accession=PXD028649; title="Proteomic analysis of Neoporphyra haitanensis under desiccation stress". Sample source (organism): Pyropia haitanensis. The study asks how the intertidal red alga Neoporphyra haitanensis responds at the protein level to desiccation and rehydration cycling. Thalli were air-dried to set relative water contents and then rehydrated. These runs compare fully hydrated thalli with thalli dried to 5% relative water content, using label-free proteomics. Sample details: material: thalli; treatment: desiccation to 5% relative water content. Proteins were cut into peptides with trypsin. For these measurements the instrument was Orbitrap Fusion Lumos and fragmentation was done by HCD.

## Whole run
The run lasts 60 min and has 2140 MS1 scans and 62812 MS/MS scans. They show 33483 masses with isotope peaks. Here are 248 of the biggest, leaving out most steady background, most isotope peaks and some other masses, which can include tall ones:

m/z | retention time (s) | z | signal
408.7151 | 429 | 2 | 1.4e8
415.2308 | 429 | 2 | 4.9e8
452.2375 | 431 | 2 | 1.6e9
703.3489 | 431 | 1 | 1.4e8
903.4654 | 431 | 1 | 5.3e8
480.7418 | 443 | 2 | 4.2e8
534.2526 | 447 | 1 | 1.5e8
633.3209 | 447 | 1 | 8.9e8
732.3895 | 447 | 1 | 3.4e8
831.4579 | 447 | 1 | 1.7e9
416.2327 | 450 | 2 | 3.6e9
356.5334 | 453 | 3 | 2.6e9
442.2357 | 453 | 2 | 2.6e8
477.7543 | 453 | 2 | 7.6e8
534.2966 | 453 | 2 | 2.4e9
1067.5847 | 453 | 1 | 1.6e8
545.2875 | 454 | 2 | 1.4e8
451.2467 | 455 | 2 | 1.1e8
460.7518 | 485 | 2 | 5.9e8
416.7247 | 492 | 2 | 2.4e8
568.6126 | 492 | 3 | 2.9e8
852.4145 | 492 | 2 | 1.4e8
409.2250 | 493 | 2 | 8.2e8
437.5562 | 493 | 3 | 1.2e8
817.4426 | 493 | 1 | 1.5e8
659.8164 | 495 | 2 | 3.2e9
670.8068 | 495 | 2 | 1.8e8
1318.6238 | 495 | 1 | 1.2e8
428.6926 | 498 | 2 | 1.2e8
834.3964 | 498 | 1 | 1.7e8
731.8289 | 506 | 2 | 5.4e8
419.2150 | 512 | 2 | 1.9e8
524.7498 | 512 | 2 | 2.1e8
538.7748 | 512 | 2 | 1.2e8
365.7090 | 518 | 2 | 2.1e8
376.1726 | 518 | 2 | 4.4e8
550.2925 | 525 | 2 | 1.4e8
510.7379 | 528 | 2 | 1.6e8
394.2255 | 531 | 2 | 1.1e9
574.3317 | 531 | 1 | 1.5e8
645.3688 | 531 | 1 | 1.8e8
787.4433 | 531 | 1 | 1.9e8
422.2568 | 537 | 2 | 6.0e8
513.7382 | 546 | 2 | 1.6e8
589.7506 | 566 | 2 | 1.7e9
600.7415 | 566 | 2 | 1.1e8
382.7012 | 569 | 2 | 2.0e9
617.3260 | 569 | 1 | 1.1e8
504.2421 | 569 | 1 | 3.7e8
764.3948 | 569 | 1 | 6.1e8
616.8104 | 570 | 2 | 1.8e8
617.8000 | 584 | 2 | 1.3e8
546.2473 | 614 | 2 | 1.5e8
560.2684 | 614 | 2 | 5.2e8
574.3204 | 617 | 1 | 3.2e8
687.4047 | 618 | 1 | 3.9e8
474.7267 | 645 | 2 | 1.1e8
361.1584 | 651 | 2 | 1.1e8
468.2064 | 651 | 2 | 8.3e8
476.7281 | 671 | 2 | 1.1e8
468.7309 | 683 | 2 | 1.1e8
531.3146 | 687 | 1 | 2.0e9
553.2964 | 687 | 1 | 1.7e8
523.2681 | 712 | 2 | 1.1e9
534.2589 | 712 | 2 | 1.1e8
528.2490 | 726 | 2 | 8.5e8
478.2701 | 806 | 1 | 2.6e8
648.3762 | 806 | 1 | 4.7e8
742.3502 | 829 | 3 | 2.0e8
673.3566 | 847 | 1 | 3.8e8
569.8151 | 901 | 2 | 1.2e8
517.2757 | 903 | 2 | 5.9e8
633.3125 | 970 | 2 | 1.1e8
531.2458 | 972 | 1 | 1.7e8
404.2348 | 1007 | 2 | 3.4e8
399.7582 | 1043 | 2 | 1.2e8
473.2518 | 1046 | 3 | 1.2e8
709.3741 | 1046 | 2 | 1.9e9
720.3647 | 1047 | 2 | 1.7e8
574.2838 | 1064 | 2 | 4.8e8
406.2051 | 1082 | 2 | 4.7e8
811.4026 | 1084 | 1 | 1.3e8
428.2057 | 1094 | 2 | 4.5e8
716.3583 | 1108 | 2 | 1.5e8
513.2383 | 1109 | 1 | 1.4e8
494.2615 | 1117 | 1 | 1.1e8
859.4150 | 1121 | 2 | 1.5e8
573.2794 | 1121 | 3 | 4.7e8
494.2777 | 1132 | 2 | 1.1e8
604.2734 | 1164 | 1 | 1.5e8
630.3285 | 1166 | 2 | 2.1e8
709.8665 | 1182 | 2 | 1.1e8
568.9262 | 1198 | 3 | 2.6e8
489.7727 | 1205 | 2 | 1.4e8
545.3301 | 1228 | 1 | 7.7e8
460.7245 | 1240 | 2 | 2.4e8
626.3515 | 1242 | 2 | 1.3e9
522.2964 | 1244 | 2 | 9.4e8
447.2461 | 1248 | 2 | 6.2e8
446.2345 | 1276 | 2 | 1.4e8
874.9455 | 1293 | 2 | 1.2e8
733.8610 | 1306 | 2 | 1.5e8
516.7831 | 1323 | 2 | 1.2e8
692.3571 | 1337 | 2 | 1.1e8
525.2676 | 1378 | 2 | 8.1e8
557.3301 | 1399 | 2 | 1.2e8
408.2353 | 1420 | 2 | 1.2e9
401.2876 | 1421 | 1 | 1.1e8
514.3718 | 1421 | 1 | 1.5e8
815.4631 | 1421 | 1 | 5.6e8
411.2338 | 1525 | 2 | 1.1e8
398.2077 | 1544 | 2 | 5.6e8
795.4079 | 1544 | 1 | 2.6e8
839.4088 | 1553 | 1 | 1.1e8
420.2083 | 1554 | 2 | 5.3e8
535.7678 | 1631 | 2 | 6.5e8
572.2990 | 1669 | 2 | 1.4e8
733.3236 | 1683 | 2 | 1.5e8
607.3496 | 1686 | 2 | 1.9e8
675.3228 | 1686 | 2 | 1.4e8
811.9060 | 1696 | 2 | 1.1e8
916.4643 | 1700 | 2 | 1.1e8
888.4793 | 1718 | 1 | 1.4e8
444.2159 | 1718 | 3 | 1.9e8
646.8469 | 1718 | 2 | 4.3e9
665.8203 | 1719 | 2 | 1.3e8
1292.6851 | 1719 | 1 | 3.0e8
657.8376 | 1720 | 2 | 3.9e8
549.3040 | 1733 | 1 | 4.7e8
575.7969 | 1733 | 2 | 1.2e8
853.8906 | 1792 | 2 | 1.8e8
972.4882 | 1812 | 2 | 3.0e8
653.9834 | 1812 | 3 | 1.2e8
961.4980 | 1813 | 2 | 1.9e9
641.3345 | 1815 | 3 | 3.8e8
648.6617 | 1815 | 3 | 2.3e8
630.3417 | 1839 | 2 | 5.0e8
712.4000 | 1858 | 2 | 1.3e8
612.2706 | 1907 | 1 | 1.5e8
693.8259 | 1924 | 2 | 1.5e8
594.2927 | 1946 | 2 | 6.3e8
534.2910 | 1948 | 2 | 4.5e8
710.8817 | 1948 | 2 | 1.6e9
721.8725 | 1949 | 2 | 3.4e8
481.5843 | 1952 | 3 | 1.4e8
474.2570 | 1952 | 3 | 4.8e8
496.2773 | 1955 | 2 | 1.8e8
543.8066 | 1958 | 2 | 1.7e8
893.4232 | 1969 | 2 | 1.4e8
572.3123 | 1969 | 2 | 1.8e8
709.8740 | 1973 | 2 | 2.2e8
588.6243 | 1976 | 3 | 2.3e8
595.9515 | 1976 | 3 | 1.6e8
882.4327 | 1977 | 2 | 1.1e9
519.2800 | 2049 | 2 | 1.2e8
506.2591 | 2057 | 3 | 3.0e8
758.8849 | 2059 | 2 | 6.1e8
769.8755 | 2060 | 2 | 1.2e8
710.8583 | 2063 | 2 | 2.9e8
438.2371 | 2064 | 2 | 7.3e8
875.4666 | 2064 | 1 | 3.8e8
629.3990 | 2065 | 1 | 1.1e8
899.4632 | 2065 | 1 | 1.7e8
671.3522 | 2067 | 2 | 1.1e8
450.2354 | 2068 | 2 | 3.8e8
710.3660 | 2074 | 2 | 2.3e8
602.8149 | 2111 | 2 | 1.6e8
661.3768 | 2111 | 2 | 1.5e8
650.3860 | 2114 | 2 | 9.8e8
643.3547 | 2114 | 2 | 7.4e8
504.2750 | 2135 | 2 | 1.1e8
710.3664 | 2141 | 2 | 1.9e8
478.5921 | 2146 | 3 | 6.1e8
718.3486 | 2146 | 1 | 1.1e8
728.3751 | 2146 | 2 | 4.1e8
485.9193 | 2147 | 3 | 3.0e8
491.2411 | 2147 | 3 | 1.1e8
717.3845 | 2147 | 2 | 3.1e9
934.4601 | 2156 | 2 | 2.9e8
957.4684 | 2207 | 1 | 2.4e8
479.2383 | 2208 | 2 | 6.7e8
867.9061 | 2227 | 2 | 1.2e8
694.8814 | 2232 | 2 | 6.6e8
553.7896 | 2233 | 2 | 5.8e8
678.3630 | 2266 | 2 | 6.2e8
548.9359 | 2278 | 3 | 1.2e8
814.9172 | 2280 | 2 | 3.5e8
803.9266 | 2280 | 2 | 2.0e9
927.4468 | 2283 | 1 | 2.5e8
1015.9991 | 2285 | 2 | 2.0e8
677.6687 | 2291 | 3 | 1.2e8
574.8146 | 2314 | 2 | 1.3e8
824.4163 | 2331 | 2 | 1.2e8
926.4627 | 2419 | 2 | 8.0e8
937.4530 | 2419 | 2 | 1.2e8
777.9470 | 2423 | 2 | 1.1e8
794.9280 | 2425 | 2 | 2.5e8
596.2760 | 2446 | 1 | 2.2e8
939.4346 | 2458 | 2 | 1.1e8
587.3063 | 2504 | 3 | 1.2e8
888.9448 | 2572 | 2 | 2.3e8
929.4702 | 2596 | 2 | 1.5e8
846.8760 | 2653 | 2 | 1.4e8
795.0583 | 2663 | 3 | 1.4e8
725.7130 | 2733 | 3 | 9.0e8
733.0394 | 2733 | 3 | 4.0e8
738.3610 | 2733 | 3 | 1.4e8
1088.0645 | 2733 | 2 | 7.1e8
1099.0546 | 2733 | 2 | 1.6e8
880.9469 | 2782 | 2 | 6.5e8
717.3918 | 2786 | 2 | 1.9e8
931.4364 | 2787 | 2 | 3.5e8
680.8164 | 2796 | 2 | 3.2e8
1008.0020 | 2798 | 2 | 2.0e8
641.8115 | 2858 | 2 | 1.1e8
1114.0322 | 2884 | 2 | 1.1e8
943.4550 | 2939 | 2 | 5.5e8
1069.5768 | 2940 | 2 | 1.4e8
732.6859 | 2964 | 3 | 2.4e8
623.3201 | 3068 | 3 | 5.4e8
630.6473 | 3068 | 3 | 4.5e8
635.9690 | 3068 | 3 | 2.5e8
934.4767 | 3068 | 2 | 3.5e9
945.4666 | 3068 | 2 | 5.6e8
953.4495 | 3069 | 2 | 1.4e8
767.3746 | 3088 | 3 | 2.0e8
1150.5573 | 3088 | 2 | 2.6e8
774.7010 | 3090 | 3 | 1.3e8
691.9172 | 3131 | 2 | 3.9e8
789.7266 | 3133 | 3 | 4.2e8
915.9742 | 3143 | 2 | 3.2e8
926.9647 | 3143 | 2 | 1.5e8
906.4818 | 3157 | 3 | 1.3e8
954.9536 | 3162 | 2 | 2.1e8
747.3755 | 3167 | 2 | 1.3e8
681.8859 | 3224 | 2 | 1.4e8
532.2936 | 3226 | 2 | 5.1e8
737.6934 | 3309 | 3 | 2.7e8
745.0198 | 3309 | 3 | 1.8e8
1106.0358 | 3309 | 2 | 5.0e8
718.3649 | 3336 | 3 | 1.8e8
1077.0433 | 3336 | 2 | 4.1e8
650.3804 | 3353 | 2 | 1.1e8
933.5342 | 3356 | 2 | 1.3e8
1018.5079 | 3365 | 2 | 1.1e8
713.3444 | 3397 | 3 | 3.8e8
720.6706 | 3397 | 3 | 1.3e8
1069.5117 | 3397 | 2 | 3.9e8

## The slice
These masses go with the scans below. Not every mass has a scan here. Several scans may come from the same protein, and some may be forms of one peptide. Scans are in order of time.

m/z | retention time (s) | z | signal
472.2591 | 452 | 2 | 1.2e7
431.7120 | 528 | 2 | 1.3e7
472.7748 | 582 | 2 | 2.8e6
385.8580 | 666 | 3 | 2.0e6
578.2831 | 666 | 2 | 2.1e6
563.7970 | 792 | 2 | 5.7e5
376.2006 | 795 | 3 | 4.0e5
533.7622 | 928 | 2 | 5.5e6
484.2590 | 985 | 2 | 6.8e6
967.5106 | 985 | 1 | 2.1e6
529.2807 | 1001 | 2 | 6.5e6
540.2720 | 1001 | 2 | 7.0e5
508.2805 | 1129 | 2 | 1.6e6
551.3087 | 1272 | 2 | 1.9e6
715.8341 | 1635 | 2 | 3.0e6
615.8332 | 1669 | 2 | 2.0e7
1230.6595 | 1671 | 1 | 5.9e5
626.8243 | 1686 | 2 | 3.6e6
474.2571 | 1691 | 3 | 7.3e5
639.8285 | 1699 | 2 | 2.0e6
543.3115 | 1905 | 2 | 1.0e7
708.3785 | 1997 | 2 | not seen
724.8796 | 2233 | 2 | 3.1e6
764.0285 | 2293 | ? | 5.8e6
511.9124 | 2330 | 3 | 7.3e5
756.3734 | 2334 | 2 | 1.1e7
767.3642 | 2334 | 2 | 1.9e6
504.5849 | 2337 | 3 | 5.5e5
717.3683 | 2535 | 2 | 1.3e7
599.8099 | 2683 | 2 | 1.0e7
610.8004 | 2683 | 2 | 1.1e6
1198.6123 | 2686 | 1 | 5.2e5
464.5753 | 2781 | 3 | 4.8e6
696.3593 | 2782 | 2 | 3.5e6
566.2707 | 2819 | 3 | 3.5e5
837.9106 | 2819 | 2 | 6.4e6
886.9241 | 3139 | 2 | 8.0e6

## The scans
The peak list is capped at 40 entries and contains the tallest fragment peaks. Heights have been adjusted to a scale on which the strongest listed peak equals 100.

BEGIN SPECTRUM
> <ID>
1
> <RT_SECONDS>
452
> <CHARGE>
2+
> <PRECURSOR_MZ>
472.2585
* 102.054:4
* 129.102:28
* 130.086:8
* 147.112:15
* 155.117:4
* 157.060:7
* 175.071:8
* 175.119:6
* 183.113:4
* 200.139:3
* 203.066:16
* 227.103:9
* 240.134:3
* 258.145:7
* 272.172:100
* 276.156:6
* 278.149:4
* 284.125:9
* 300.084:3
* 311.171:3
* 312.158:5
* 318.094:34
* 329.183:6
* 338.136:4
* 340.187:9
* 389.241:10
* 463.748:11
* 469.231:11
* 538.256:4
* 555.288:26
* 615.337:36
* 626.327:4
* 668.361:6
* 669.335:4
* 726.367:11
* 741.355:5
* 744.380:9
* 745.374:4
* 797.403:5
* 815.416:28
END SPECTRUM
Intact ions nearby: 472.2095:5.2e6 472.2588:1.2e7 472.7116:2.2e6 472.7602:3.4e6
Assignment: KAEPELEK
P(correct): 99%
What each peak is:
102.054 → immonium E
129.102 → y1-H2O
130.086 → y1-NH3
147.112 → y1
183.113 → b2-NH3
200.139 → b2
227.103 → internal EP
258.145 → y2-H2O
276.156 → y2
311.171 → b3-H2O
312.158 → b3-NH3
329.183 → b3
340.187 → internal PEL
389.241 → y3
463.748 → parent-NH3++
469.231 → internal EPEL
538.256 → b5-NH3
615.337 → y5
668.361 → b6
726.367 → y6-H2O
744.380 → y6
797.403 → b7
815.416 → y7

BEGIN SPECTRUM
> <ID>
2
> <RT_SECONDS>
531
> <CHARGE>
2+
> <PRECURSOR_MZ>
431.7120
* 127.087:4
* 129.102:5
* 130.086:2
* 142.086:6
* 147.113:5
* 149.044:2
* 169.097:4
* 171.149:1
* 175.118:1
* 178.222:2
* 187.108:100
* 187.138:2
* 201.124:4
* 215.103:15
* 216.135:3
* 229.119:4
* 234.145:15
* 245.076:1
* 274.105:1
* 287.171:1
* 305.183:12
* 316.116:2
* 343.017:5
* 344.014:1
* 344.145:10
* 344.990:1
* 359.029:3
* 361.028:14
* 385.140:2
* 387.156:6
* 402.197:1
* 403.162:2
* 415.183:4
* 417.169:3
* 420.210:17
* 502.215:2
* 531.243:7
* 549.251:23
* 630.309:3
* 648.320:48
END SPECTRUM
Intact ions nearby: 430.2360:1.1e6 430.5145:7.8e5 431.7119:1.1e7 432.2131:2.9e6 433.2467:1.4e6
Assignment: DVVEDASK
P(correct): 99%
What each peak is:
129.102 → y1-H2O
130.086 → y1-NH3
147.113 → y1
187.108 → a2
201.124 → internal VE-CO
215.103 → b2
216.135 → y2-H2O
229.119 → internal VE
234.145 → y2
245.076 → internal ED
274.105 → internal DAS
287.171 → y3-H2O
305.183 → y3
316.116 → internal EDA
344.145 → internal VED
402.197 → y4-H2O
415.183 → internal VEDA
420.210 → y4
531.243 → y5-H2O
549.251 → y5
630.309 → y6-H2O
648.320 → y6

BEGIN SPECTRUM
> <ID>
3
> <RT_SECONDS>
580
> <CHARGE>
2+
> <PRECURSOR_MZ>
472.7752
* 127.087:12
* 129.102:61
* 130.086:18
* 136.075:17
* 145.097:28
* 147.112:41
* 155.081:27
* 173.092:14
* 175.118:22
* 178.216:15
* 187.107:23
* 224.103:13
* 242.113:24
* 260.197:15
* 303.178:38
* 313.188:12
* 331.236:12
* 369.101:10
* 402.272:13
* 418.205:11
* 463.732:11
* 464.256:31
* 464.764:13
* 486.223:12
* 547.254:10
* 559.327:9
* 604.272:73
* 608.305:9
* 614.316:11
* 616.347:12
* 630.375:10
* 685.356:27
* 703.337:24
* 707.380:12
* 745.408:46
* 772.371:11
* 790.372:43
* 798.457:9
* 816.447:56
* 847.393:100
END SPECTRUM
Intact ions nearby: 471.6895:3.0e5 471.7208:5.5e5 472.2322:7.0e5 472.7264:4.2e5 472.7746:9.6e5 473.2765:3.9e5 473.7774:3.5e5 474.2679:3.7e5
Assignment: KADEVAALK
P(correct): 99%
What each peak is:
129.102 → y1-H2O
130.086 → y1-NH3
147.112 → y1
260.197 → y2
331.236 → y3
402.272 → y4
464.256 → parent-NH3++
614.316 → b6
630.375 → y6
685.356 → b7
745.408 → y7
816.447 → y8

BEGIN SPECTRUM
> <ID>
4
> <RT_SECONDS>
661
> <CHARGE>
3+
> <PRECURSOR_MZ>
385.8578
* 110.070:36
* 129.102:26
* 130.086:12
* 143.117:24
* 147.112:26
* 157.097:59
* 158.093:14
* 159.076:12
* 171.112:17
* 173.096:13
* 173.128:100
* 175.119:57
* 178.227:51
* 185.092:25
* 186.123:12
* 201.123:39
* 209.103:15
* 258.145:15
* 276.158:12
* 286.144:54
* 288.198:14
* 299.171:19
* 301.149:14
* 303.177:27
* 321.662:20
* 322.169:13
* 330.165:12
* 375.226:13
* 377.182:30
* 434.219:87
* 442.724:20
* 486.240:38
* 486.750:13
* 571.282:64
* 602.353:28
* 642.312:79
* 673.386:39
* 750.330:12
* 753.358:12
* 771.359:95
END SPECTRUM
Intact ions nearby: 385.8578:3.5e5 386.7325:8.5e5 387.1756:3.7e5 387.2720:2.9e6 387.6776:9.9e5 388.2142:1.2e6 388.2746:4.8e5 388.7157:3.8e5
Assignment: SPSLEAHMQR
P(correct): 99%
What each peak is:
110.070 → immonium H
157.097 → a2
158.093 → y1-NH3
173.128 → internal SL-CO
175.119 → y1
185.092 → b2
201.123 → internal SL
209.103 → y3-NH3++
286.144 → y4++
303.177 → y2
321.662 → y5++
330.165 → internal SLE
377.182 → y6-H2O++
434.219 → y3
442.724 → y7++
486.240 → y8++
571.282 → y4
642.312 → y5
753.358 → y6-H2O
771.359 → y6

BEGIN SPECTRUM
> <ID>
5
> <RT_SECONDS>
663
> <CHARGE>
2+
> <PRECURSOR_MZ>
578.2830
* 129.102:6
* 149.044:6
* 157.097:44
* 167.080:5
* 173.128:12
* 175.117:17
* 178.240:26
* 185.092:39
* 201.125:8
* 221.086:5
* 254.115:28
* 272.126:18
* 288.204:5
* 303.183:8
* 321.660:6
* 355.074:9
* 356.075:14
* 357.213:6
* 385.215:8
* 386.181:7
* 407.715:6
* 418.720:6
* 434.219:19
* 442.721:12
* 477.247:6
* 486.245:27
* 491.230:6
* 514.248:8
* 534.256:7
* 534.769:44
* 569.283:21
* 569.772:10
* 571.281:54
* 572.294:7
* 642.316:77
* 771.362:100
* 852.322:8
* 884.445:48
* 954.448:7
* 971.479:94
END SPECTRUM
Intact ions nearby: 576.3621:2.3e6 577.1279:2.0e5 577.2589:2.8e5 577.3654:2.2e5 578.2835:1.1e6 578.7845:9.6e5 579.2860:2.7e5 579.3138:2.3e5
The same neutral mass as scan 4, at another charge and at about the same time. Recurring here: that scan's y2, y3, y4, y5, y5++, y6, y7++ and y8++.
Assignment: SPSLEAHMQR
P(correct): 99%
What each peak is:
157.097 → a2
167.080 → b2-H2O
173.128 → internal SL-CO
175.117 → y1
185.092 → b2
201.125 → internal SL
254.115 → b3-H2O
272.126 → b3
303.183 → y2
321.660 → y5++
357.213 → a4
385.215 → b4
386.181 → y6++
434.219 → y3
442.721 → y7++
486.245 → y8++
491.230 → b9++
514.248 → b5
534.769 → y9++
569.283 → parent-H2O++
569.772 → parent-NH3++
571.281 → y4
642.316 → y5
771.362 → y6
884.445 → y7
954.448 → y8-NH3
971.479 → y8

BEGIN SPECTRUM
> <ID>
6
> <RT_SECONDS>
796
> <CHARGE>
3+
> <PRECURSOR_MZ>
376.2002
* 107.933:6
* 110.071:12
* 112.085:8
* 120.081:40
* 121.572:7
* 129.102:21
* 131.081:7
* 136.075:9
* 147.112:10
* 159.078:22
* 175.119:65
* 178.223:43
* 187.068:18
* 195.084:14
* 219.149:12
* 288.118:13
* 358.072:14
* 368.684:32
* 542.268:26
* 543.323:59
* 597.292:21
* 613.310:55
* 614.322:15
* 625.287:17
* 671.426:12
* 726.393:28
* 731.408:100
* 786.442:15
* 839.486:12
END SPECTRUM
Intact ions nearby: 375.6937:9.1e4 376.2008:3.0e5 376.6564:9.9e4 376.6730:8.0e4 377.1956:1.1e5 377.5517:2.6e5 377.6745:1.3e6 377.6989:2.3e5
Assignment: TGELLAETHR
P(correct): 95%
What each peak is:
110.071 → immonium H
131.081 → a2
159.078 → b2
175.119 → y1
288.118 → b3
542.268 → y4
613.310 → y5
726.393 → y6
839.486 → y7

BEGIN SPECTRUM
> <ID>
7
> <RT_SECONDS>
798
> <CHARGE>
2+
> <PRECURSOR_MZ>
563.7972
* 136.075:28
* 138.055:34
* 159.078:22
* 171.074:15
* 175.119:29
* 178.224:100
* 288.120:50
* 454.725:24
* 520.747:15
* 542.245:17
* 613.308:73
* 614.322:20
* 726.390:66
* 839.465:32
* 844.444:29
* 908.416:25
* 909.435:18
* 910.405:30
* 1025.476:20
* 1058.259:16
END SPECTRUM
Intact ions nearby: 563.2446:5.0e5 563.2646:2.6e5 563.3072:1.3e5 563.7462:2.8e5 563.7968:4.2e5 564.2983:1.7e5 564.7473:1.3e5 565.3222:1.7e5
The same neutral mass as scan 6, at another charge and at about the same time. The peaks in common include scan 6's b2, b3, y1, y5 and y6.
Assignment: TGELLAETHR
P(correct): 95%
What each peak is:
159.078 → b2
175.119 → y1
288.120 → b3
613.308 → y5
726.390 → y6
839.465 → y7

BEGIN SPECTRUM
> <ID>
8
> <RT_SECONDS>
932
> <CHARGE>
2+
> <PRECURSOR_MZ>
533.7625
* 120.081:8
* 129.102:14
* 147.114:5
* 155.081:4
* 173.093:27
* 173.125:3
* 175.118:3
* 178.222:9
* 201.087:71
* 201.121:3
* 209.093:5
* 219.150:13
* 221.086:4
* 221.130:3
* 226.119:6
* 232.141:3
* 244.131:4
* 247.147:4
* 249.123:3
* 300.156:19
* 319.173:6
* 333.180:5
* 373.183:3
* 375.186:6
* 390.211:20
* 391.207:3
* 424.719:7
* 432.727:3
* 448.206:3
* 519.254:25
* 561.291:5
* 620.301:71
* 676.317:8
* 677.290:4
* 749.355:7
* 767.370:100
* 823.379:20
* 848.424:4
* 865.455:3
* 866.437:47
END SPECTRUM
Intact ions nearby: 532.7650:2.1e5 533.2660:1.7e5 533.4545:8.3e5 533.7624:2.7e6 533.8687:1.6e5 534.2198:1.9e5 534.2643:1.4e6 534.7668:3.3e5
Assignment: AEVFTEASGR
P(correct): 99%
What each peak is:
120.081 → immonium F
173.093 → a2
175.118 → y1
201.087 → b2
219.150 → internal VF-CO
221.130 → internal FT-CO
232.141 → y2
247.147 → internal VF
249.123 → internal FT
300.156 → b3
319.173 → y3
373.183 → y4-NH3
375.186 → y7-H2O++
390.211 → y4
424.719 → y8-H2O++
519.254 → y5
620.301 → y6
749.355 → y7-H2O
767.370 → y7
848.424 → y8-H2O
866.437 → y8

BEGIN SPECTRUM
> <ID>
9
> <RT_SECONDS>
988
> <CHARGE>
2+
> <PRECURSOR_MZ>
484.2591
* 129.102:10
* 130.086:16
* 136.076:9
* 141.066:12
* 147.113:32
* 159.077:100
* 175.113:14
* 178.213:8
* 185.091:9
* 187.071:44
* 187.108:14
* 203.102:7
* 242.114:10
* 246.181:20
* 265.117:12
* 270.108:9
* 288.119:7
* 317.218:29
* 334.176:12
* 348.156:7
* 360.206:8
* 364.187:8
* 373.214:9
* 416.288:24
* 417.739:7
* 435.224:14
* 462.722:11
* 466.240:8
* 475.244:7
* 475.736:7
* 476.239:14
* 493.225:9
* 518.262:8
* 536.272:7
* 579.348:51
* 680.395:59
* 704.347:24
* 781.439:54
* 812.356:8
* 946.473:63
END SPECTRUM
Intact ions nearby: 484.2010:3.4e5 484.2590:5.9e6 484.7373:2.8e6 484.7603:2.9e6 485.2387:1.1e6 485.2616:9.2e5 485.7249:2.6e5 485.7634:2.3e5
Assignment: DATTYVAVK
P(correct): 99%
What each peak is:
129.102 → y1-H2O
130.086 → y1-NH3
136.076 → immonium Y
147.113 → y1
159.077 → a2
185.091 → internal TT-H2O
187.071 → b2
203.102 → internal TT
246.181 → y2
265.117 → internal TY
270.108 → b3-H2O
288.119 → b3
317.218 → y3
334.176 → internal YVA
364.187 → internal TYV
416.288 → y4
417.739 → y8-H2O++
435.224 → internal TYVA
579.348 → y5
680.395 → y6
781.439 → y7

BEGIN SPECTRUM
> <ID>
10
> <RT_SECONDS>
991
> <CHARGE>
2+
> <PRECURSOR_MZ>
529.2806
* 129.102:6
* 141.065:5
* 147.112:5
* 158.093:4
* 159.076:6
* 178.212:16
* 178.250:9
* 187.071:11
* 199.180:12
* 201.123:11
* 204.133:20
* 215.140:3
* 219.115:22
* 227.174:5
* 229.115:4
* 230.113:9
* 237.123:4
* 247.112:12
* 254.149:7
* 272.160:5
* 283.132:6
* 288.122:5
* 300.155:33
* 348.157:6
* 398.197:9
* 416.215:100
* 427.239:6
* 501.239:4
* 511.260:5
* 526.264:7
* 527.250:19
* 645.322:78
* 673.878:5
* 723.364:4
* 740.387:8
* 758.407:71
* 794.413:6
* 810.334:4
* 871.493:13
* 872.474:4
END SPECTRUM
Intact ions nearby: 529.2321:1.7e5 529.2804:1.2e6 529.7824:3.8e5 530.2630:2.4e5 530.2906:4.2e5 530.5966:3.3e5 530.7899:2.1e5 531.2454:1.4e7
Assignment: ADILTQPDGK
P(correct): 99%
What each peak is:
129.102 → y1-H2O
147.112 → y1
159.076 → a2
187.071 → b2
199.180 → internal IL-CO
204.133 → y2
215.140 → internal LT
227.174 → internal IL
230.113 → internal TQ
272.160 → a3
300.155 → b3
398.197 → y4-H2O
416.215 → y4
427.239 → y8-H2O++
526.264 → y5-H2O
527.250 → y5-NH3
645.322 → y6
740.387 → y7-H2O
758.407 → y7
871.493 → y8

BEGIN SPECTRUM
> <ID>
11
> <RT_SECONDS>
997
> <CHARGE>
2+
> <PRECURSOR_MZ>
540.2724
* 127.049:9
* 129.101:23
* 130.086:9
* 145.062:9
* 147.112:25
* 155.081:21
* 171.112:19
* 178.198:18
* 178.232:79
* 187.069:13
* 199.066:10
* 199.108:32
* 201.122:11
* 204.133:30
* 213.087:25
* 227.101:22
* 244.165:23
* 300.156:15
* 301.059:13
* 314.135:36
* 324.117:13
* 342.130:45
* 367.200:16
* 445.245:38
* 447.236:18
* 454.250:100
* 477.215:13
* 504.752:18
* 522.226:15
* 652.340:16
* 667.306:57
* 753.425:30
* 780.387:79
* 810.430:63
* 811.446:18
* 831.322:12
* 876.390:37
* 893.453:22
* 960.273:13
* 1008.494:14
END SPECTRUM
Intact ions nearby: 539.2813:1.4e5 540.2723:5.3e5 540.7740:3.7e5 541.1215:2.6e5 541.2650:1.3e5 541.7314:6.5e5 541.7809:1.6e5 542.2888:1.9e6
Relative to scan 10, this peptide measures about 21.98 Da heavier. The peaks in common include scan 10's b2, b3, y1 and y2. Moved by the same mass: scan 10's y6 to 667.306, y7 to 780.387.
Assignment: ADILTQPDGK plus a sodium ion in place of a proton (+21.982 Da), site not determined
P(correct): 90%
What each peak is:
129.101 → y1-H2O
130.086 → y1-NH3
147.112 → y1
187.069 → b2
204.133 → y2
300.156 → b3
324.117 → y3-NH3
447.236 → y8++
504.752 → y9++
667.306 → y6
780.387 → y7
876.390 → b8
893.453 → y8
1008.494 → y9

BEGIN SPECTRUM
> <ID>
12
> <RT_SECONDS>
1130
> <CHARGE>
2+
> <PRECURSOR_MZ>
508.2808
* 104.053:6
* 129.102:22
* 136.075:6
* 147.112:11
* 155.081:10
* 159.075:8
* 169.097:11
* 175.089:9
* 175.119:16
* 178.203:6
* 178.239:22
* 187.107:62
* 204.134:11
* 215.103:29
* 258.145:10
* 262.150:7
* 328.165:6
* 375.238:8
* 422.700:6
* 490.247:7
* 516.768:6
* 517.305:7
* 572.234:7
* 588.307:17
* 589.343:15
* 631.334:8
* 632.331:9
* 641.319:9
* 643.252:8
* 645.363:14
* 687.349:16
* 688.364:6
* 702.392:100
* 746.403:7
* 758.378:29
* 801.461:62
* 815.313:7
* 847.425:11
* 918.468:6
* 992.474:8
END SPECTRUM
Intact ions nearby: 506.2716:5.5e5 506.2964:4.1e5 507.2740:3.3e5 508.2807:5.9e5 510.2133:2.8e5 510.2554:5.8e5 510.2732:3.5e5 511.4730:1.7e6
Assignment: DVVGGNVISR
P(correct): 95%
What each peak is:
175.119 → y1
187.107 → a2
215.103 → b2
262.150 → y2
328.165 → internal VGGN
375.238 → y3
641.319 → b7
645.363 → y6
702.392 → y7
801.461 → y8

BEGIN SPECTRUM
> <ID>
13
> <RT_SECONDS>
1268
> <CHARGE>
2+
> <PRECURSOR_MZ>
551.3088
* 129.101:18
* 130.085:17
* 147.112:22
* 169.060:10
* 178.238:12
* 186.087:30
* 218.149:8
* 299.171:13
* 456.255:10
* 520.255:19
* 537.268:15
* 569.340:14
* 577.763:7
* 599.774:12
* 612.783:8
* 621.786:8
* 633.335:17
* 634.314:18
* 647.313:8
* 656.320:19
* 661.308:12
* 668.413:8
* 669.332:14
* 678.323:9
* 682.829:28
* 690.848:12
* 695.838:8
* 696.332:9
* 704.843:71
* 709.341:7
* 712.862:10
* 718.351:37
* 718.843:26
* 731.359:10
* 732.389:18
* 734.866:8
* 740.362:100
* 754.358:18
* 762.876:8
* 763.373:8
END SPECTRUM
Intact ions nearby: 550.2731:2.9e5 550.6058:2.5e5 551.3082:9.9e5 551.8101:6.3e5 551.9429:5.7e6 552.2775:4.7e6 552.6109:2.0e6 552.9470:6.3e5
Assignment: LANAVLPTM(+15.99)R
P(correct): 90%
What each peak is:
299.171 → b3
456.255 → y4-CH4SO
520.255 → y4
569.340 → y5-CH4SO
633.335 → y5
668.413 → y6-CH4SO

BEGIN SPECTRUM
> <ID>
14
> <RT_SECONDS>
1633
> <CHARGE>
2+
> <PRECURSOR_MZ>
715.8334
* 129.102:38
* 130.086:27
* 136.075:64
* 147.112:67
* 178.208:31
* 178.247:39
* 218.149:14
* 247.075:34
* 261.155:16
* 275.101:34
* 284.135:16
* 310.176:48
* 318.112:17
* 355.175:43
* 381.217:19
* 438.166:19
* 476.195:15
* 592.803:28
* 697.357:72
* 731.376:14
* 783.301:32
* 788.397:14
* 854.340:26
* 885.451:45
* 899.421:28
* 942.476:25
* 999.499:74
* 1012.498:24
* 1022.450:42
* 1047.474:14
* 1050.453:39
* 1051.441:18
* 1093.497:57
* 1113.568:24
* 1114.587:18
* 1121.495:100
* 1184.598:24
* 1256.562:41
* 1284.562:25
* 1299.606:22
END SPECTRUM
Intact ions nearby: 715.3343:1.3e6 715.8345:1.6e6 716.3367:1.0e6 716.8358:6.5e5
Assignment: MDATLNDAPVAYK with a sodium ion in place of a proton (+21.982 Da); the site is not settled
P(correct): 90%
What each peak is:
129.102 → y1-H2O
130.086 → y1-NH3
136.075 → immonium Y
147.112 → y1
247.075 → b2
310.176 → y2
318.112 → b3
381.217 → y3
592.803 → y11++
783.301 → b7
854.340 → b8
899.421 → y8
1012.498 → y9
1050.453 → b10
1093.497 → a11
1113.568 → y10
1121.495 → b11
1184.598 → y11
1256.562 → a12
1284.562 → b12
1299.606 → y12

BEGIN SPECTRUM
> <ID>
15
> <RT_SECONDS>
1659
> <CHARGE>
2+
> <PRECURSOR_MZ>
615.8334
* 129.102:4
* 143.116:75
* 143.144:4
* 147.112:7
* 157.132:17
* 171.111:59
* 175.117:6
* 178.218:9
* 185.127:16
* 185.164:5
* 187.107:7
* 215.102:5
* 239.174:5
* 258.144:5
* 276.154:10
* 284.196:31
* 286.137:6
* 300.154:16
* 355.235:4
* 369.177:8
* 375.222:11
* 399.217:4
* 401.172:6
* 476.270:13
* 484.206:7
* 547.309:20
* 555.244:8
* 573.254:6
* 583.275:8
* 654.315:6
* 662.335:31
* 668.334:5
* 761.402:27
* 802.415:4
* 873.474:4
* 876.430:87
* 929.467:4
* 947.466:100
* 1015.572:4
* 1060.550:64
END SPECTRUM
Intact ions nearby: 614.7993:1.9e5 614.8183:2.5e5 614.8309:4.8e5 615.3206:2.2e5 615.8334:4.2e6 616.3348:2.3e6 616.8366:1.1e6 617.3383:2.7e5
Assignment: AVLADVDATVEK
P(correct): 99%
What each peak is:
129.102 → y1-H2O
143.116 → a2
147.112 → y1
157.132 → internal LA-CO
171.111 → b2
185.127 → internal LA
187.107 → internal DV-CO
215.102 → internal DV
258.144 → y2-H2O
276.154 → y2
284.196 → b3
286.137 → internal ADV
300.154 → internal LAD
355.235 → b4
375.222 → y3
476.270 → y4
547.309 → y5
662.335 → y6
761.402 → y7
876.430 → y8
929.467 → y9-H2O
947.466 → y9
1060.550 → y10

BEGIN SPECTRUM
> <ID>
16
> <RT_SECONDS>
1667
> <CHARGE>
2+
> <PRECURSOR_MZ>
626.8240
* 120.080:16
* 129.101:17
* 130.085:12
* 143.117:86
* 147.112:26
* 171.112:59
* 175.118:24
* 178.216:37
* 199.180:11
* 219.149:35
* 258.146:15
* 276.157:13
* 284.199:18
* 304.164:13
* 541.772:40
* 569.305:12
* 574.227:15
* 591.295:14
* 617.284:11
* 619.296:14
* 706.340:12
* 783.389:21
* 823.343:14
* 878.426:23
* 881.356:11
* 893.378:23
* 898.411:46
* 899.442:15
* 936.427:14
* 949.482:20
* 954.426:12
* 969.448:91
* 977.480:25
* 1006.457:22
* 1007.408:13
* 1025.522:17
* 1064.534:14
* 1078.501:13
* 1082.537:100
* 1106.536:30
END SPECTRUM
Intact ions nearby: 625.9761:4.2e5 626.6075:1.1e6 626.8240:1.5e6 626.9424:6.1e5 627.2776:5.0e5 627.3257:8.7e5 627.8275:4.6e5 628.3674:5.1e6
Compared with scan 15, this peptide measures about 21.98 Da heavier. The peaks in common include scan 15's b2, b3, y1 and y2. Shifted by that mass: scan 15's y7 to 783.389, y8 to 898.411, y9 to 969.448, y10 to 1082.537.
Assignment: AVLADVDATVEK, carrying a sodium ion in place of a proton (+21.982 Da) at an undetermined site
P(correct): 90%
What each peak is:
129.101 → y1-H2O
130.085 → y1-NH3
143.117 → a2
147.112 → y1
171.112 → b2
258.146 → y2-H2O
276.157 → y2
284.199 → b3
541.772 → y10++
591.295 → y11++
706.340 → b7
783.389 → y7
878.426 → b9
898.411 → y8
969.448 → y9
977.480 → b10
1064.534 → y10-H2O
1082.537 → y10
1106.536 → b11

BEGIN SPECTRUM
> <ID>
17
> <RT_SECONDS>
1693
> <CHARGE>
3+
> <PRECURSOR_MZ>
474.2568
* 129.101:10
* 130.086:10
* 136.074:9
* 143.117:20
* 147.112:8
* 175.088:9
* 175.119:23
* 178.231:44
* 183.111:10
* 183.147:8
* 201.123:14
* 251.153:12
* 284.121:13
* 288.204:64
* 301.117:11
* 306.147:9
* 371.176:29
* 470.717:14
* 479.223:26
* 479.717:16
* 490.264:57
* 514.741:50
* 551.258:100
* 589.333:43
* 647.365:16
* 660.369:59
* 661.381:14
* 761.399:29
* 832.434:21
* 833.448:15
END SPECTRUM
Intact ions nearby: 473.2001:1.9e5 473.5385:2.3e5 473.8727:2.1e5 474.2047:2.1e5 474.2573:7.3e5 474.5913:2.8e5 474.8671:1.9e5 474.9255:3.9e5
Assignment: IHGADGPLAVSDLR
P(correct): 99%
What each peak is:
175.119 → y1
251.153 → b2
288.204 → y2
301.117 → internal GADG
490.264 → y4
551.258 → b6
589.333 → y5
660.369 → y6
761.399 → b8
832.434 → b9

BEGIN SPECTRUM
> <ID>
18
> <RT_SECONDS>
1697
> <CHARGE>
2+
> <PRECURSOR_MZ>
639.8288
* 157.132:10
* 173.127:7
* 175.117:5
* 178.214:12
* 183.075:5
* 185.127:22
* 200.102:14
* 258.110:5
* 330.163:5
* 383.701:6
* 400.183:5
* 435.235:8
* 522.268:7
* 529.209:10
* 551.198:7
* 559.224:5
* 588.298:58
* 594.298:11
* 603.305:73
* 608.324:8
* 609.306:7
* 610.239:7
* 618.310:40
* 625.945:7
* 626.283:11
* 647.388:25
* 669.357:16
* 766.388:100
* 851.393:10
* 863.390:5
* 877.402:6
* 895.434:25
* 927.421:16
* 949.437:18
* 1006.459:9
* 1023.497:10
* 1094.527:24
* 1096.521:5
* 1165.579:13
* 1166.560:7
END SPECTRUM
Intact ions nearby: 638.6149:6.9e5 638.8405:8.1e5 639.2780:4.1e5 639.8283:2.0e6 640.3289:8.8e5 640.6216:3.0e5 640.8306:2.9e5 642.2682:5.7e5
Assignment: IAAQEPFSPYR
P(correct): 99%
What each peak is:
157.132 → a2
175.117 → y1
185.127 → b2
383.701 → y6++
400.183 → internal AAQE
435.235 → y3
522.268 → y4
766.388 → y6
895.434 → y7
1006.459 → y8-NH3
1023.497 → y8
1094.527 → y9
1165.579 → y10

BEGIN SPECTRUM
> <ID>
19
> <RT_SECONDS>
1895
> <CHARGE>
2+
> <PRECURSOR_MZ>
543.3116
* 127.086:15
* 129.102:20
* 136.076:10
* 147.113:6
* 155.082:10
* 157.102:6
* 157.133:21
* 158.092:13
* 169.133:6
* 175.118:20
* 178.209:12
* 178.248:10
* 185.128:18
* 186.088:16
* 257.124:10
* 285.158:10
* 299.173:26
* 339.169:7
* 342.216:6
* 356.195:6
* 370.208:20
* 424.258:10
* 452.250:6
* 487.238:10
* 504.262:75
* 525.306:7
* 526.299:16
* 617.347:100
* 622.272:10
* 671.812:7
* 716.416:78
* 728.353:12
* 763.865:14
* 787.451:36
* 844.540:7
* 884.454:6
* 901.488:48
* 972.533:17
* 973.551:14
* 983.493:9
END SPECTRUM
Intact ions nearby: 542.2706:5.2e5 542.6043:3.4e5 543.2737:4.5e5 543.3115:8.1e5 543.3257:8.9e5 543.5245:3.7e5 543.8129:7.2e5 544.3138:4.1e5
Relative to scan 13, the neutral mass is about 15.99 Da lighter. Shared peaks include that scan's b3. Moved by the same mass: scan 13's y4 to 504.262, y5 to 617.347.
Assignment: LANAVLPTMR
P(correct): 99%
What each peak is:
157.133 → a2
158.092 → y1-NH3
175.118 → y1
185.128 → b2
186.088 → internal AN
257.124 → internal ANA
285.158 → internal NAV
299.173 → b3
342.216 → a4
356.195 → internal ANAV
370.208 → b4
452.250 → b5-NH3
487.238 → y4-NH3
504.262 → y4
617.347 → y5
716.416 → y6
787.451 → y7
901.488 → y8
972.533 → y9

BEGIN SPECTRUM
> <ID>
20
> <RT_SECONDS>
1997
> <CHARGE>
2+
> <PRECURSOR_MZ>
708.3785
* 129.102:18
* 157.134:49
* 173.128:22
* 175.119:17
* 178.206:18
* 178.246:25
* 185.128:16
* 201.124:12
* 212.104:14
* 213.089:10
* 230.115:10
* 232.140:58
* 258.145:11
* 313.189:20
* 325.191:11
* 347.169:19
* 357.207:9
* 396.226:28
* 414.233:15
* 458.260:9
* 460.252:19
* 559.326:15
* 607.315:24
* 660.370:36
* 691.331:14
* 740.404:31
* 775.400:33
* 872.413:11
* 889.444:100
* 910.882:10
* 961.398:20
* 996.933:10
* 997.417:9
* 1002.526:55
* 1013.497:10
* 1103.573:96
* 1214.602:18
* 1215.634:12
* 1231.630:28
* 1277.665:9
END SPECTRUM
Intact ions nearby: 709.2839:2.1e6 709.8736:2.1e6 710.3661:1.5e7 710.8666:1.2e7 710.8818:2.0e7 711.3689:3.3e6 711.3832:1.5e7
Assignment: AIQTLNDTVLDGR
P(correct): 99%
What each peak is:
157.134 → a2
173.128 → internal TV-CO
175.119 → y1
185.128 → b2
201.124 → internal TV
212.104 → internal QT-H2O
230.115 → internal QT
232.140 → y2
313.189 → b3
347.169 → y3
396.226 → b4-H2O
414.233 → b4
460.252 → y4
559.326 → y5
607.315 → y11-H2O++
660.370 → y6
775.400 → y7
872.413 → y8-NH3
889.444 → y8
1002.526 → y9
1103.573 → y10
1214.602 → y11-NH3
1231.630 → y11

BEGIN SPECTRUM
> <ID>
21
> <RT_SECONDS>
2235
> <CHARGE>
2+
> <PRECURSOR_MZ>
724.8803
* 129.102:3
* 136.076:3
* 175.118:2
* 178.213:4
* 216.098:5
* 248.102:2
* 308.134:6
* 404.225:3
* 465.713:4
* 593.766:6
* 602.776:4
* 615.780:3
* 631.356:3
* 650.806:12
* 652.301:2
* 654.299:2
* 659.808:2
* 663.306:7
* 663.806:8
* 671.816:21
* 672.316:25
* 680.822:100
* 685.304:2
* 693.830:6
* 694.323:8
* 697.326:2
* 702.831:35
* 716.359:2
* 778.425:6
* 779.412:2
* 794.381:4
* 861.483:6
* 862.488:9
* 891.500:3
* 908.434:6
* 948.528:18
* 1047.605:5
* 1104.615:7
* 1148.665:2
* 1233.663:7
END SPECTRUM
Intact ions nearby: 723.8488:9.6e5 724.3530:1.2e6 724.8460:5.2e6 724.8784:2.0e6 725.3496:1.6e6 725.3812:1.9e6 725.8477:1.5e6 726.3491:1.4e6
Assignment: SQEGVGLFQVTQR
P(correct): 99%
What each peak is:
175.118 → y1
216.098 → b2
404.225 → y3
631.356 → y5
654.299 → b7-NH3
716.359 → parent-NH3++
778.425 → y6
891.500 → y7
948.528 → y8
1047.605 → y9
1104.615 → y10
1233.663 → y11

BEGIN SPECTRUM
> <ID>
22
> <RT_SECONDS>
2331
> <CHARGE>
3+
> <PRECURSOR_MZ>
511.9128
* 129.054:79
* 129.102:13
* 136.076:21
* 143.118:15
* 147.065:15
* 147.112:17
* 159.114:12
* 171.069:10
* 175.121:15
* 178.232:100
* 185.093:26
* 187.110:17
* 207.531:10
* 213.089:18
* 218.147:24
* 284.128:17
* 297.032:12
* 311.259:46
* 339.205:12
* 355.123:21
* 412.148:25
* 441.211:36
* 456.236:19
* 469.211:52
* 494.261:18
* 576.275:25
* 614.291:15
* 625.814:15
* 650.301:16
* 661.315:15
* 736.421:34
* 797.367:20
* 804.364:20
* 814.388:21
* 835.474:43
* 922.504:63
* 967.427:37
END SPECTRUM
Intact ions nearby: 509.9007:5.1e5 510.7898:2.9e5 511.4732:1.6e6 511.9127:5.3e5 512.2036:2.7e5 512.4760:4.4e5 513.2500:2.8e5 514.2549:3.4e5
Assignment: DPAVAIYSFQSDAK + a sodium ion in place of a proton (+21.982 Da) (site open)
P(correct): 90%
What each peak is:
129.102 → y1-H2O
136.076 → immonium Y
147.112 → y1
185.093 → a2
213.089 → b2
218.147 → y2
284.128 → b3
339.205 → internal PAVA
576.275 → y10++
625.814 → y11++
661.315 → y12++
804.364 → y7
967.427 → y8

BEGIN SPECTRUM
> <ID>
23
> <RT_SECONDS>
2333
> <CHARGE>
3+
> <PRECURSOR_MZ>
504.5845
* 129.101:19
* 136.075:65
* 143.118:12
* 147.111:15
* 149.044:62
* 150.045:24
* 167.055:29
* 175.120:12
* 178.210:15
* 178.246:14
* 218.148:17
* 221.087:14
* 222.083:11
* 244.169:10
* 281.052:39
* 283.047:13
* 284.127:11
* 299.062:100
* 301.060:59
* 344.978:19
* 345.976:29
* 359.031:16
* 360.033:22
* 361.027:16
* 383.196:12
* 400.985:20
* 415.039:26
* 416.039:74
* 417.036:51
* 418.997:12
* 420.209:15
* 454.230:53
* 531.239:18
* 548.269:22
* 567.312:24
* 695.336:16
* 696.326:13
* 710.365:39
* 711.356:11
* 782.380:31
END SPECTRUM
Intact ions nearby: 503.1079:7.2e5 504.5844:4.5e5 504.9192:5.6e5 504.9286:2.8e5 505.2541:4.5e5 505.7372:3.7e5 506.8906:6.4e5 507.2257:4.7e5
Against scan 22, this peptide measures about 21.98 Da lighter. Recurring here: scan 22's b3, y1 and y2. Moved by the same mass: that scan's y7 to 782.380.
Assignment: DPAVAIYSFQSDAK
P(correct): 99%
What each peak is:
129.101 → y1-H2O
136.075 → immonium Y
147.111 → y1
218.148 → y2
284.127 → b3
383.196 → b4
420.209 → y4
454.230 → b5
531.239 → y5-NH3
548.269 → y5
567.312 → b6
695.336 → y6
782.380 → y7

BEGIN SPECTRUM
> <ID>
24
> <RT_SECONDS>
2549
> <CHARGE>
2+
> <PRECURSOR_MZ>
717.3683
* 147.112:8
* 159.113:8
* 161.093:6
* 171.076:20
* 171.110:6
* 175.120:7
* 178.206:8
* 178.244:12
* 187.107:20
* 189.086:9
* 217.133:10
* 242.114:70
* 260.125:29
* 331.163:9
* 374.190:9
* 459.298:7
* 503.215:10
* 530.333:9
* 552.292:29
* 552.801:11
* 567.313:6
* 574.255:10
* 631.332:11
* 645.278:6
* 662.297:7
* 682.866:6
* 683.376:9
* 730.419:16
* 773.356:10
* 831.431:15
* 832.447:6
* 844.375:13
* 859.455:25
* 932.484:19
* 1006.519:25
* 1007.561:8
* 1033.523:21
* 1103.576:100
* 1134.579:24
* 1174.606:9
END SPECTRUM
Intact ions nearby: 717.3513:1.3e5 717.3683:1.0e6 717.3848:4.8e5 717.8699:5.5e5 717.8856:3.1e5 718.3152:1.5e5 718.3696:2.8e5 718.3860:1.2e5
Assignment: STAAPFEEAAQALK
P(correct): 99%
What each peak is:
147.112 → y1
161.093 → a2
171.076 → b2-H2O
189.086 → b2
242.114 → b3-H2O
260.125 → b3
331.163 → b4
459.298 → y4
503.215 → internal PFEE
530.333 → y5
552.292 → y10++
574.255 → internal PFEEA
730.419 → y7
859.455 → y8
1006.519 → y9
1103.576 → y10
1174.606 → y11

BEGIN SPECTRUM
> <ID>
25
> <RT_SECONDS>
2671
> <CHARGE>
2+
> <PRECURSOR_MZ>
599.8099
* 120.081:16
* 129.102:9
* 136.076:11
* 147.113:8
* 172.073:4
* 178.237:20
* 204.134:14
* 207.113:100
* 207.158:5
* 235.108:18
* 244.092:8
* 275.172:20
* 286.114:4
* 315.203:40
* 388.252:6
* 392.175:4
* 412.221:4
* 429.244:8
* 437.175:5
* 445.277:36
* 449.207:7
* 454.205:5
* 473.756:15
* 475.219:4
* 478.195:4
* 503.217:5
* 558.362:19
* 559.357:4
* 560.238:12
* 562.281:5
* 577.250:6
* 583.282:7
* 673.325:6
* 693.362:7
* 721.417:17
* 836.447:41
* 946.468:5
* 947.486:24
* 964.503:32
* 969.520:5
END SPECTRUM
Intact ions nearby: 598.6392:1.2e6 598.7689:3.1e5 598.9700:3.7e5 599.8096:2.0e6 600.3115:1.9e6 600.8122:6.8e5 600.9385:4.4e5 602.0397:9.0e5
Assignment: SFQDYLGLAGK
P(correct): 99%
What each peak is:
120.081 → immonium F
129.102 → y1-H2O
136.076 → immonium Y
147.113 → y1
204.134 → y2
207.113 → a2
235.108 → b2
244.092 → internal QD
275.172 → y3
388.252 → y4
445.277 → y5
473.756 → y9-H2O++
478.195 → b4
558.362 → y6
721.417 → y7
836.447 → y8
947.486 → y9-NH3
964.503 → y9

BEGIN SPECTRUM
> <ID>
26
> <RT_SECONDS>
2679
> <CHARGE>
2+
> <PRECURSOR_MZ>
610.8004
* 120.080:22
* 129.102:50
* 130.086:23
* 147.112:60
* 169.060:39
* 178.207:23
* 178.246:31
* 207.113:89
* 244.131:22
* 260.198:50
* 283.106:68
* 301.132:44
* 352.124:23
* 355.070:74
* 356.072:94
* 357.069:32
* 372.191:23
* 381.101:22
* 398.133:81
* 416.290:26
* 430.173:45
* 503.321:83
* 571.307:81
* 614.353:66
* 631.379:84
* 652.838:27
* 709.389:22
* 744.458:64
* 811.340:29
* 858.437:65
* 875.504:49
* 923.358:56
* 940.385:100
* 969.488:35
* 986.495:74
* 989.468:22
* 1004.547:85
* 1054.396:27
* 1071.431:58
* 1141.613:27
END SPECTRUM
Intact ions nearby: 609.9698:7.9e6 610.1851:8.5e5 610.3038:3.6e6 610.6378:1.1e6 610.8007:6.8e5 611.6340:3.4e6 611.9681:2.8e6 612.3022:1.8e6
Assignment: SFQDYLGLAGK, carrying a sodium ion in place of a proton (+21.982 Da) at an undetermined site
P(correct): 40%
What each peak is:
120.080 → immonium F
129.102 → y1-H2O
130.086 → y1-NH3
147.112 → y1
207.113 → a2
858.437 → y8
986.495 → y9

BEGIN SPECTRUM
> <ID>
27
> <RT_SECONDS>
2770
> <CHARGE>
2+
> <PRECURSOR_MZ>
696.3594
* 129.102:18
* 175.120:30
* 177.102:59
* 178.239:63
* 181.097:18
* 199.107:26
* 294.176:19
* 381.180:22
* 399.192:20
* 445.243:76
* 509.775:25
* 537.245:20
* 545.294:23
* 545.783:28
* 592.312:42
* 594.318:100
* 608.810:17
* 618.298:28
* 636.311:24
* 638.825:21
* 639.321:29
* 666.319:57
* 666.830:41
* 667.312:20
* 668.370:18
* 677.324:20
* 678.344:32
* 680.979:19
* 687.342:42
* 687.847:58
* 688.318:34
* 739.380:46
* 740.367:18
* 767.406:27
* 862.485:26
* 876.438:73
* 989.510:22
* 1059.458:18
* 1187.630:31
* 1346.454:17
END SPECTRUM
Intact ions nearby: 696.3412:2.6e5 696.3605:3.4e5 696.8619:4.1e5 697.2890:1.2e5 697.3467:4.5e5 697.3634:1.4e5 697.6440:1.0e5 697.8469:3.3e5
Assignment: GFPTIHFFPSGGK
P(correct): 99%
What each peak is:
129.102 → y1-H2O
177.102 → a2
181.097 → internal PT-H2O
199.107 → internal PT
445.243 → y5
545.783 → y10++
592.312 → y6
594.318 → y11++
687.847 → parent-NH3++
739.380 → y7
876.438 → y8
989.510 → y9
1187.630 → y11

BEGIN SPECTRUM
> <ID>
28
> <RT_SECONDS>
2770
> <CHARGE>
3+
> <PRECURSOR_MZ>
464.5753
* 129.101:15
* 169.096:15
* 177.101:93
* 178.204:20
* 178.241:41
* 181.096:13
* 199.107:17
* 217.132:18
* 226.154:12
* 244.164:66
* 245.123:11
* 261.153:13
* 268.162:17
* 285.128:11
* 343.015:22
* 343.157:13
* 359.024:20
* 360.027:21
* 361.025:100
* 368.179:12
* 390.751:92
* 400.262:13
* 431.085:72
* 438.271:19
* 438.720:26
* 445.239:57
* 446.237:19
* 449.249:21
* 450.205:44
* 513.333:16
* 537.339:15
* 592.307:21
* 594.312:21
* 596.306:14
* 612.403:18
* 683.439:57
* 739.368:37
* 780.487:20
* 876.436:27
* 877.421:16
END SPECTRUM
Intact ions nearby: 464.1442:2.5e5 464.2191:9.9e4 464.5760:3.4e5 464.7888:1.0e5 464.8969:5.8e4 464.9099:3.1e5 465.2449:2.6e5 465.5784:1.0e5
The same neutral mass as scan 27, at another charge and at about the same time. Recurring here: scan 27's y5, y6, y7, y8 and y11++.
Assignment: GFPTIHFFPSGGK
P(correct): 99%
What each peak is:
129.101 → y1-H2O
177.101 → a2
261.153 → y3
438.720 → y8++
445.239 → y5
449.249 → internal PTIH
592.307 → y6
594.312 → y11++
739.368 → y7
876.436 → y8

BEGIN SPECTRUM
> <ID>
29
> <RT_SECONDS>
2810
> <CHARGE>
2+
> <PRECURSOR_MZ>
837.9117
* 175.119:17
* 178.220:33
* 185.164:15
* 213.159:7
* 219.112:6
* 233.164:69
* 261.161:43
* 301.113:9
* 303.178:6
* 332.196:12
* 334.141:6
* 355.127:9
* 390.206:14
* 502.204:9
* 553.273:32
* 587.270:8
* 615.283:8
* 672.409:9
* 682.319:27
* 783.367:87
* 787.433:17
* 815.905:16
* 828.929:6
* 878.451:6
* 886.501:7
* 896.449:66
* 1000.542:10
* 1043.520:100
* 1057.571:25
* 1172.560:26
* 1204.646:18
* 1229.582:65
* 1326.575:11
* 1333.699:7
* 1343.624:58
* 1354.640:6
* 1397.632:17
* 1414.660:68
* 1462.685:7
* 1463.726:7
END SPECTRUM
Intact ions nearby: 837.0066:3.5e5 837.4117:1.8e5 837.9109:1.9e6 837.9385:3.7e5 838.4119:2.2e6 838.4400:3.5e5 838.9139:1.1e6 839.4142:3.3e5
Assignment: LFANGEFLTEYSGAR
P(correct): 99%
What each peak is:
175.119 → y1
219.112 → internal FA
233.164 → a2
261.161 → b2
301.113 → internal NGE
303.178 → y3
332.196 → b3
334.141 → internal GEF
390.206 → y4
553.273 → y5
682.319 → y6
783.367 → y7
896.449 → y8
1043.520 → y9
1172.560 → y10
1229.582 → y11
1343.624 → y12
1354.640 → b12-H2O
1397.632 → y13-NH3
1414.660 → y13
Further peaks fit a co-eluting peptide: LVEEFGNVDAAIIER, charge 2, m/z 837.94; its peaks: b2 213.159, y6 672.409, y7 787.433, y8 886.501, y9 1000.542, y10 1057.571

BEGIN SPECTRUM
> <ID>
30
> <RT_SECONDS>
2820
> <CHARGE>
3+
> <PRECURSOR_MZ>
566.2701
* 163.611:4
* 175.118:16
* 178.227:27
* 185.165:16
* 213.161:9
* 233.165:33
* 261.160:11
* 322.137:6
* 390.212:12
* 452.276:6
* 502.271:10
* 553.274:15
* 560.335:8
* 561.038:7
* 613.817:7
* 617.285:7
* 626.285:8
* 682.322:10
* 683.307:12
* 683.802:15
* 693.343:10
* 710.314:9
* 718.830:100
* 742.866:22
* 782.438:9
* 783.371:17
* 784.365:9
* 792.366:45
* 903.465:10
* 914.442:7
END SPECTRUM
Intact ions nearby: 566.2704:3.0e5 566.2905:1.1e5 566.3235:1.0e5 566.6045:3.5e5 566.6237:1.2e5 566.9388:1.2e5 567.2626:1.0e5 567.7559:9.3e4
Against scan 29, this peptide measures about 21.98 Da heavier. Recurring here: scan 29's b2, y1, y4, y5, y6 and y7.
Assignment: LFANGEFLTEYSGAR with a sodium ion in place of a proton (+21.982 Da) (unlocalised)
P(correct): 90%
What each peak is:
175.118 → y1
233.165 → a2
261.160 → b2
390.212 → y4
553.274 → y5
617.285 → y11-H2O++
626.285 → y11++
682.322 → y6
683.307 → y12++
683.802 → y12++ iso1
710.314 → y13-NH3++
718.830 → y13++
783.371 → y7
792.366 → y14++
914.442 → b8

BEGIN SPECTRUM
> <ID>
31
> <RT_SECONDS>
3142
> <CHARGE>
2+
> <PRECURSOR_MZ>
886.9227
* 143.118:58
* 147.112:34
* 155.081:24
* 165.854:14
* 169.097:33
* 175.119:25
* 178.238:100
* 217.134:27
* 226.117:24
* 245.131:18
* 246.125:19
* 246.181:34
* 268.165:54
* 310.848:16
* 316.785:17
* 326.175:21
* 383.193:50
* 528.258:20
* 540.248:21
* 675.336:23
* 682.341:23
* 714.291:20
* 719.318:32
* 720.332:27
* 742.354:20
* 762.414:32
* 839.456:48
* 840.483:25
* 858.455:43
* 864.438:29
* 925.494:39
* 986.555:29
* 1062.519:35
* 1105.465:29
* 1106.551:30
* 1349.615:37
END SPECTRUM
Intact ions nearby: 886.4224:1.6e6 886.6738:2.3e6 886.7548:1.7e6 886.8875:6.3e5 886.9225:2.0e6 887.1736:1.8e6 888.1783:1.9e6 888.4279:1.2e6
Assignment: none found

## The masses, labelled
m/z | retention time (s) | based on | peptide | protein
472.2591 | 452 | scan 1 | KAEPELEK | Uncharacterized protein (A0ACC3BU52)
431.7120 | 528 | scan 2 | DVVEDASK | Uncharacterized protein (A0ACC3BU52)
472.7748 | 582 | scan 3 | KADEVAALK | Uncharacterized protein (A0ACC3C0Q2)
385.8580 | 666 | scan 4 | SPSLEAHMQR | Uncharacterized protein (A0ACC3BUY1)
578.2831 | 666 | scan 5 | SPSLEAHMQR | Uncharacterized protein (A0ACC3BUY1)
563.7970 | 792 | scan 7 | TGELLAETHR | Uncharacterized protein (A0ACC3C0Q2)
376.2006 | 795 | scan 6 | TGELLAETHR | Uncharacterized protein (A0ACC3C0Q2)
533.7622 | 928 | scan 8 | AEVFTEASGR | Uncharacterized protein (A0ACC3BUY1)
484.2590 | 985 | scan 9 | DATTYVAVK | Uncharacterized protein (A0ACC3BU52)
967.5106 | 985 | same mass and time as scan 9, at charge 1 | DATTYVAVK | Uncharacterized protein (A0ACC3BU52)
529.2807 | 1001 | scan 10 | ADILTQPDGK | Uncharacterized protein (A0ACC3BUY1)
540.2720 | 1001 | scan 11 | ADILTQPDGK plus a sodium ion in place of a proton (+21.982 Da), site not determined | Uncharacterized protein (A0ACC3BUY1)
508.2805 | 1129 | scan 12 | DVVGGNVISR | Uncharacterized protein (A0ACC3C8V7)
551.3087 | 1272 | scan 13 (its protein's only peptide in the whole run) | LANAVLPTM(+15.99)R | Uncharacterized protein (A0ACC3C172) (rests on one peptide)
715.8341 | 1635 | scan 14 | MDATLNDAPVAYK + a sodium ion in place of a proton (+21.982 Da) (site open) | Uncharacterized protein (A0ACC3BU52)
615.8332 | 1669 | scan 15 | AVLADVDATVEK | Uncharacterized protein (A0ACC3BU52)
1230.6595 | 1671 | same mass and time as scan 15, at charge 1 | AVLADVDATVEK | Uncharacterized protein (A0ACC3BU52)
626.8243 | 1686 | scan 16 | AVLADVDATVEK + a sodium ion in place of a proton (+21.982 Da) (site open) | Uncharacterized protein (A0ACC3BU52)
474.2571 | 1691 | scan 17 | IHGADGPLAVSDLR | Choline dehydrogenase (A0A515J4I8)
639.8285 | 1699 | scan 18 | IAAQEPFSPYR | Choline dehydrogenase (A0A515J4I8)
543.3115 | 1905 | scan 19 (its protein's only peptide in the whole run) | LANAVLPTMR | Uncharacterized protein (A0ACC3C172) (rests on one peptide)
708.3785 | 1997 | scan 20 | AIQTLNDTVLDGR | Uncharacterized protein (A0ACC3BUY1)
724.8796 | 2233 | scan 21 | SQEGVGLFQVTQR | Choline dehydrogenase (A0A515J4I8)
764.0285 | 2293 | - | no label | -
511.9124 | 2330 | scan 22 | DPAVAIYSFQSDAK, carrying a sodium ion in place of a proton (+21.982 Da) at an undetermined site | Uncharacterized protein (A0ACC3BU52)
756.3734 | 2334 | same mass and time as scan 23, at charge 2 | DPAVAIYSFQSDAK | Uncharacterized protein (A0ACC3BU52)
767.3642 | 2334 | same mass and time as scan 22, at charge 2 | DPAVAIYSFQSDAK, carrying a sodium ion in place of a proton (+21.982 Da) at an undetermined site | Uncharacterized protein (A0ACC3BU52)
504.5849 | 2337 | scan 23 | DPAVAIYSFQSDAK | Uncharacterized protein (A0ACC3BU52)
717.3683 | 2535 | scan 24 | STAAPFEEAAQALK | Uncharacterized protein (A0ACC3BU52)
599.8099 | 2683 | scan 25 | SFQDYLGLAGK | Uncharacterized protein (A0ACC3BU52)
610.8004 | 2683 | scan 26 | SFQDYLGLAGK with a sodium ion in place of a proton (+21.982 Da); the site is not settled (only a guess) | Uncharacterized protein (A0ACC3BU52), if the peptide is right
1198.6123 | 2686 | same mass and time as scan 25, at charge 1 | SFQDYLGLAGK | Uncharacterized protein (A0ACC3BU52)
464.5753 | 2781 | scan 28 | GFPTIHFFPSGGK | Uncharacterized protein (A0ACC3BU52)
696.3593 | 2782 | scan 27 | GFPTIHFFPSGGK | Uncharacterized protein (A0ACC3BU52)
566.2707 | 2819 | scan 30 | LFANGEFLTEYSGAR plus a sodium ion in place of a proton (+21.982 Da), site not determined | Uncharacterized protein (A0ACC3BU52)
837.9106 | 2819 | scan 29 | LFANGEFLTEYSGAR | Uncharacterized protein (A0ACC3BU52)
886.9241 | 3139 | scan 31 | no label | -

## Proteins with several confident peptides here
- Scans 1, 2, 9, 14, 15, 16, 22, 23, 24, 25, 27, 28, 29 and 30: 10 peptides of Uncharacterized protein (I4F81_004157, A0ACC3BU52, Pyropia yezoensis). These scans cover residues 61-74, 77-88, 104-118, 153-161, 304-328, 379-386, 402-409, 425-437 and 440-452 of its 501 residues. Scan 26 may belong here too.
- Scans 3, 6 and 7: 2 peptides of Uncharacterized protein (I4F81_005938, A0ACC3C0Q2, Pyropia yezoensis). These scans cover residues 118-126 and 271-280 of its 425 residues.
- Scans 4, 5, 8, 10, 11 and 20: 4 peptides of Uncharacterized protein (I4F81_004293, A0ACC3BUY1, Pyropia yezoensis). These scans cover residues 77-86, 93-102, 120-132 and 222-231 of its 272 residues.
- Scans 17, 18 and 21: 3 peptides of Choline dehydrogenase (A0A515J4I8, Pyropia yezoensis). These scans cover residues 241-254, 284-296 and 567-577 of its 679 residues.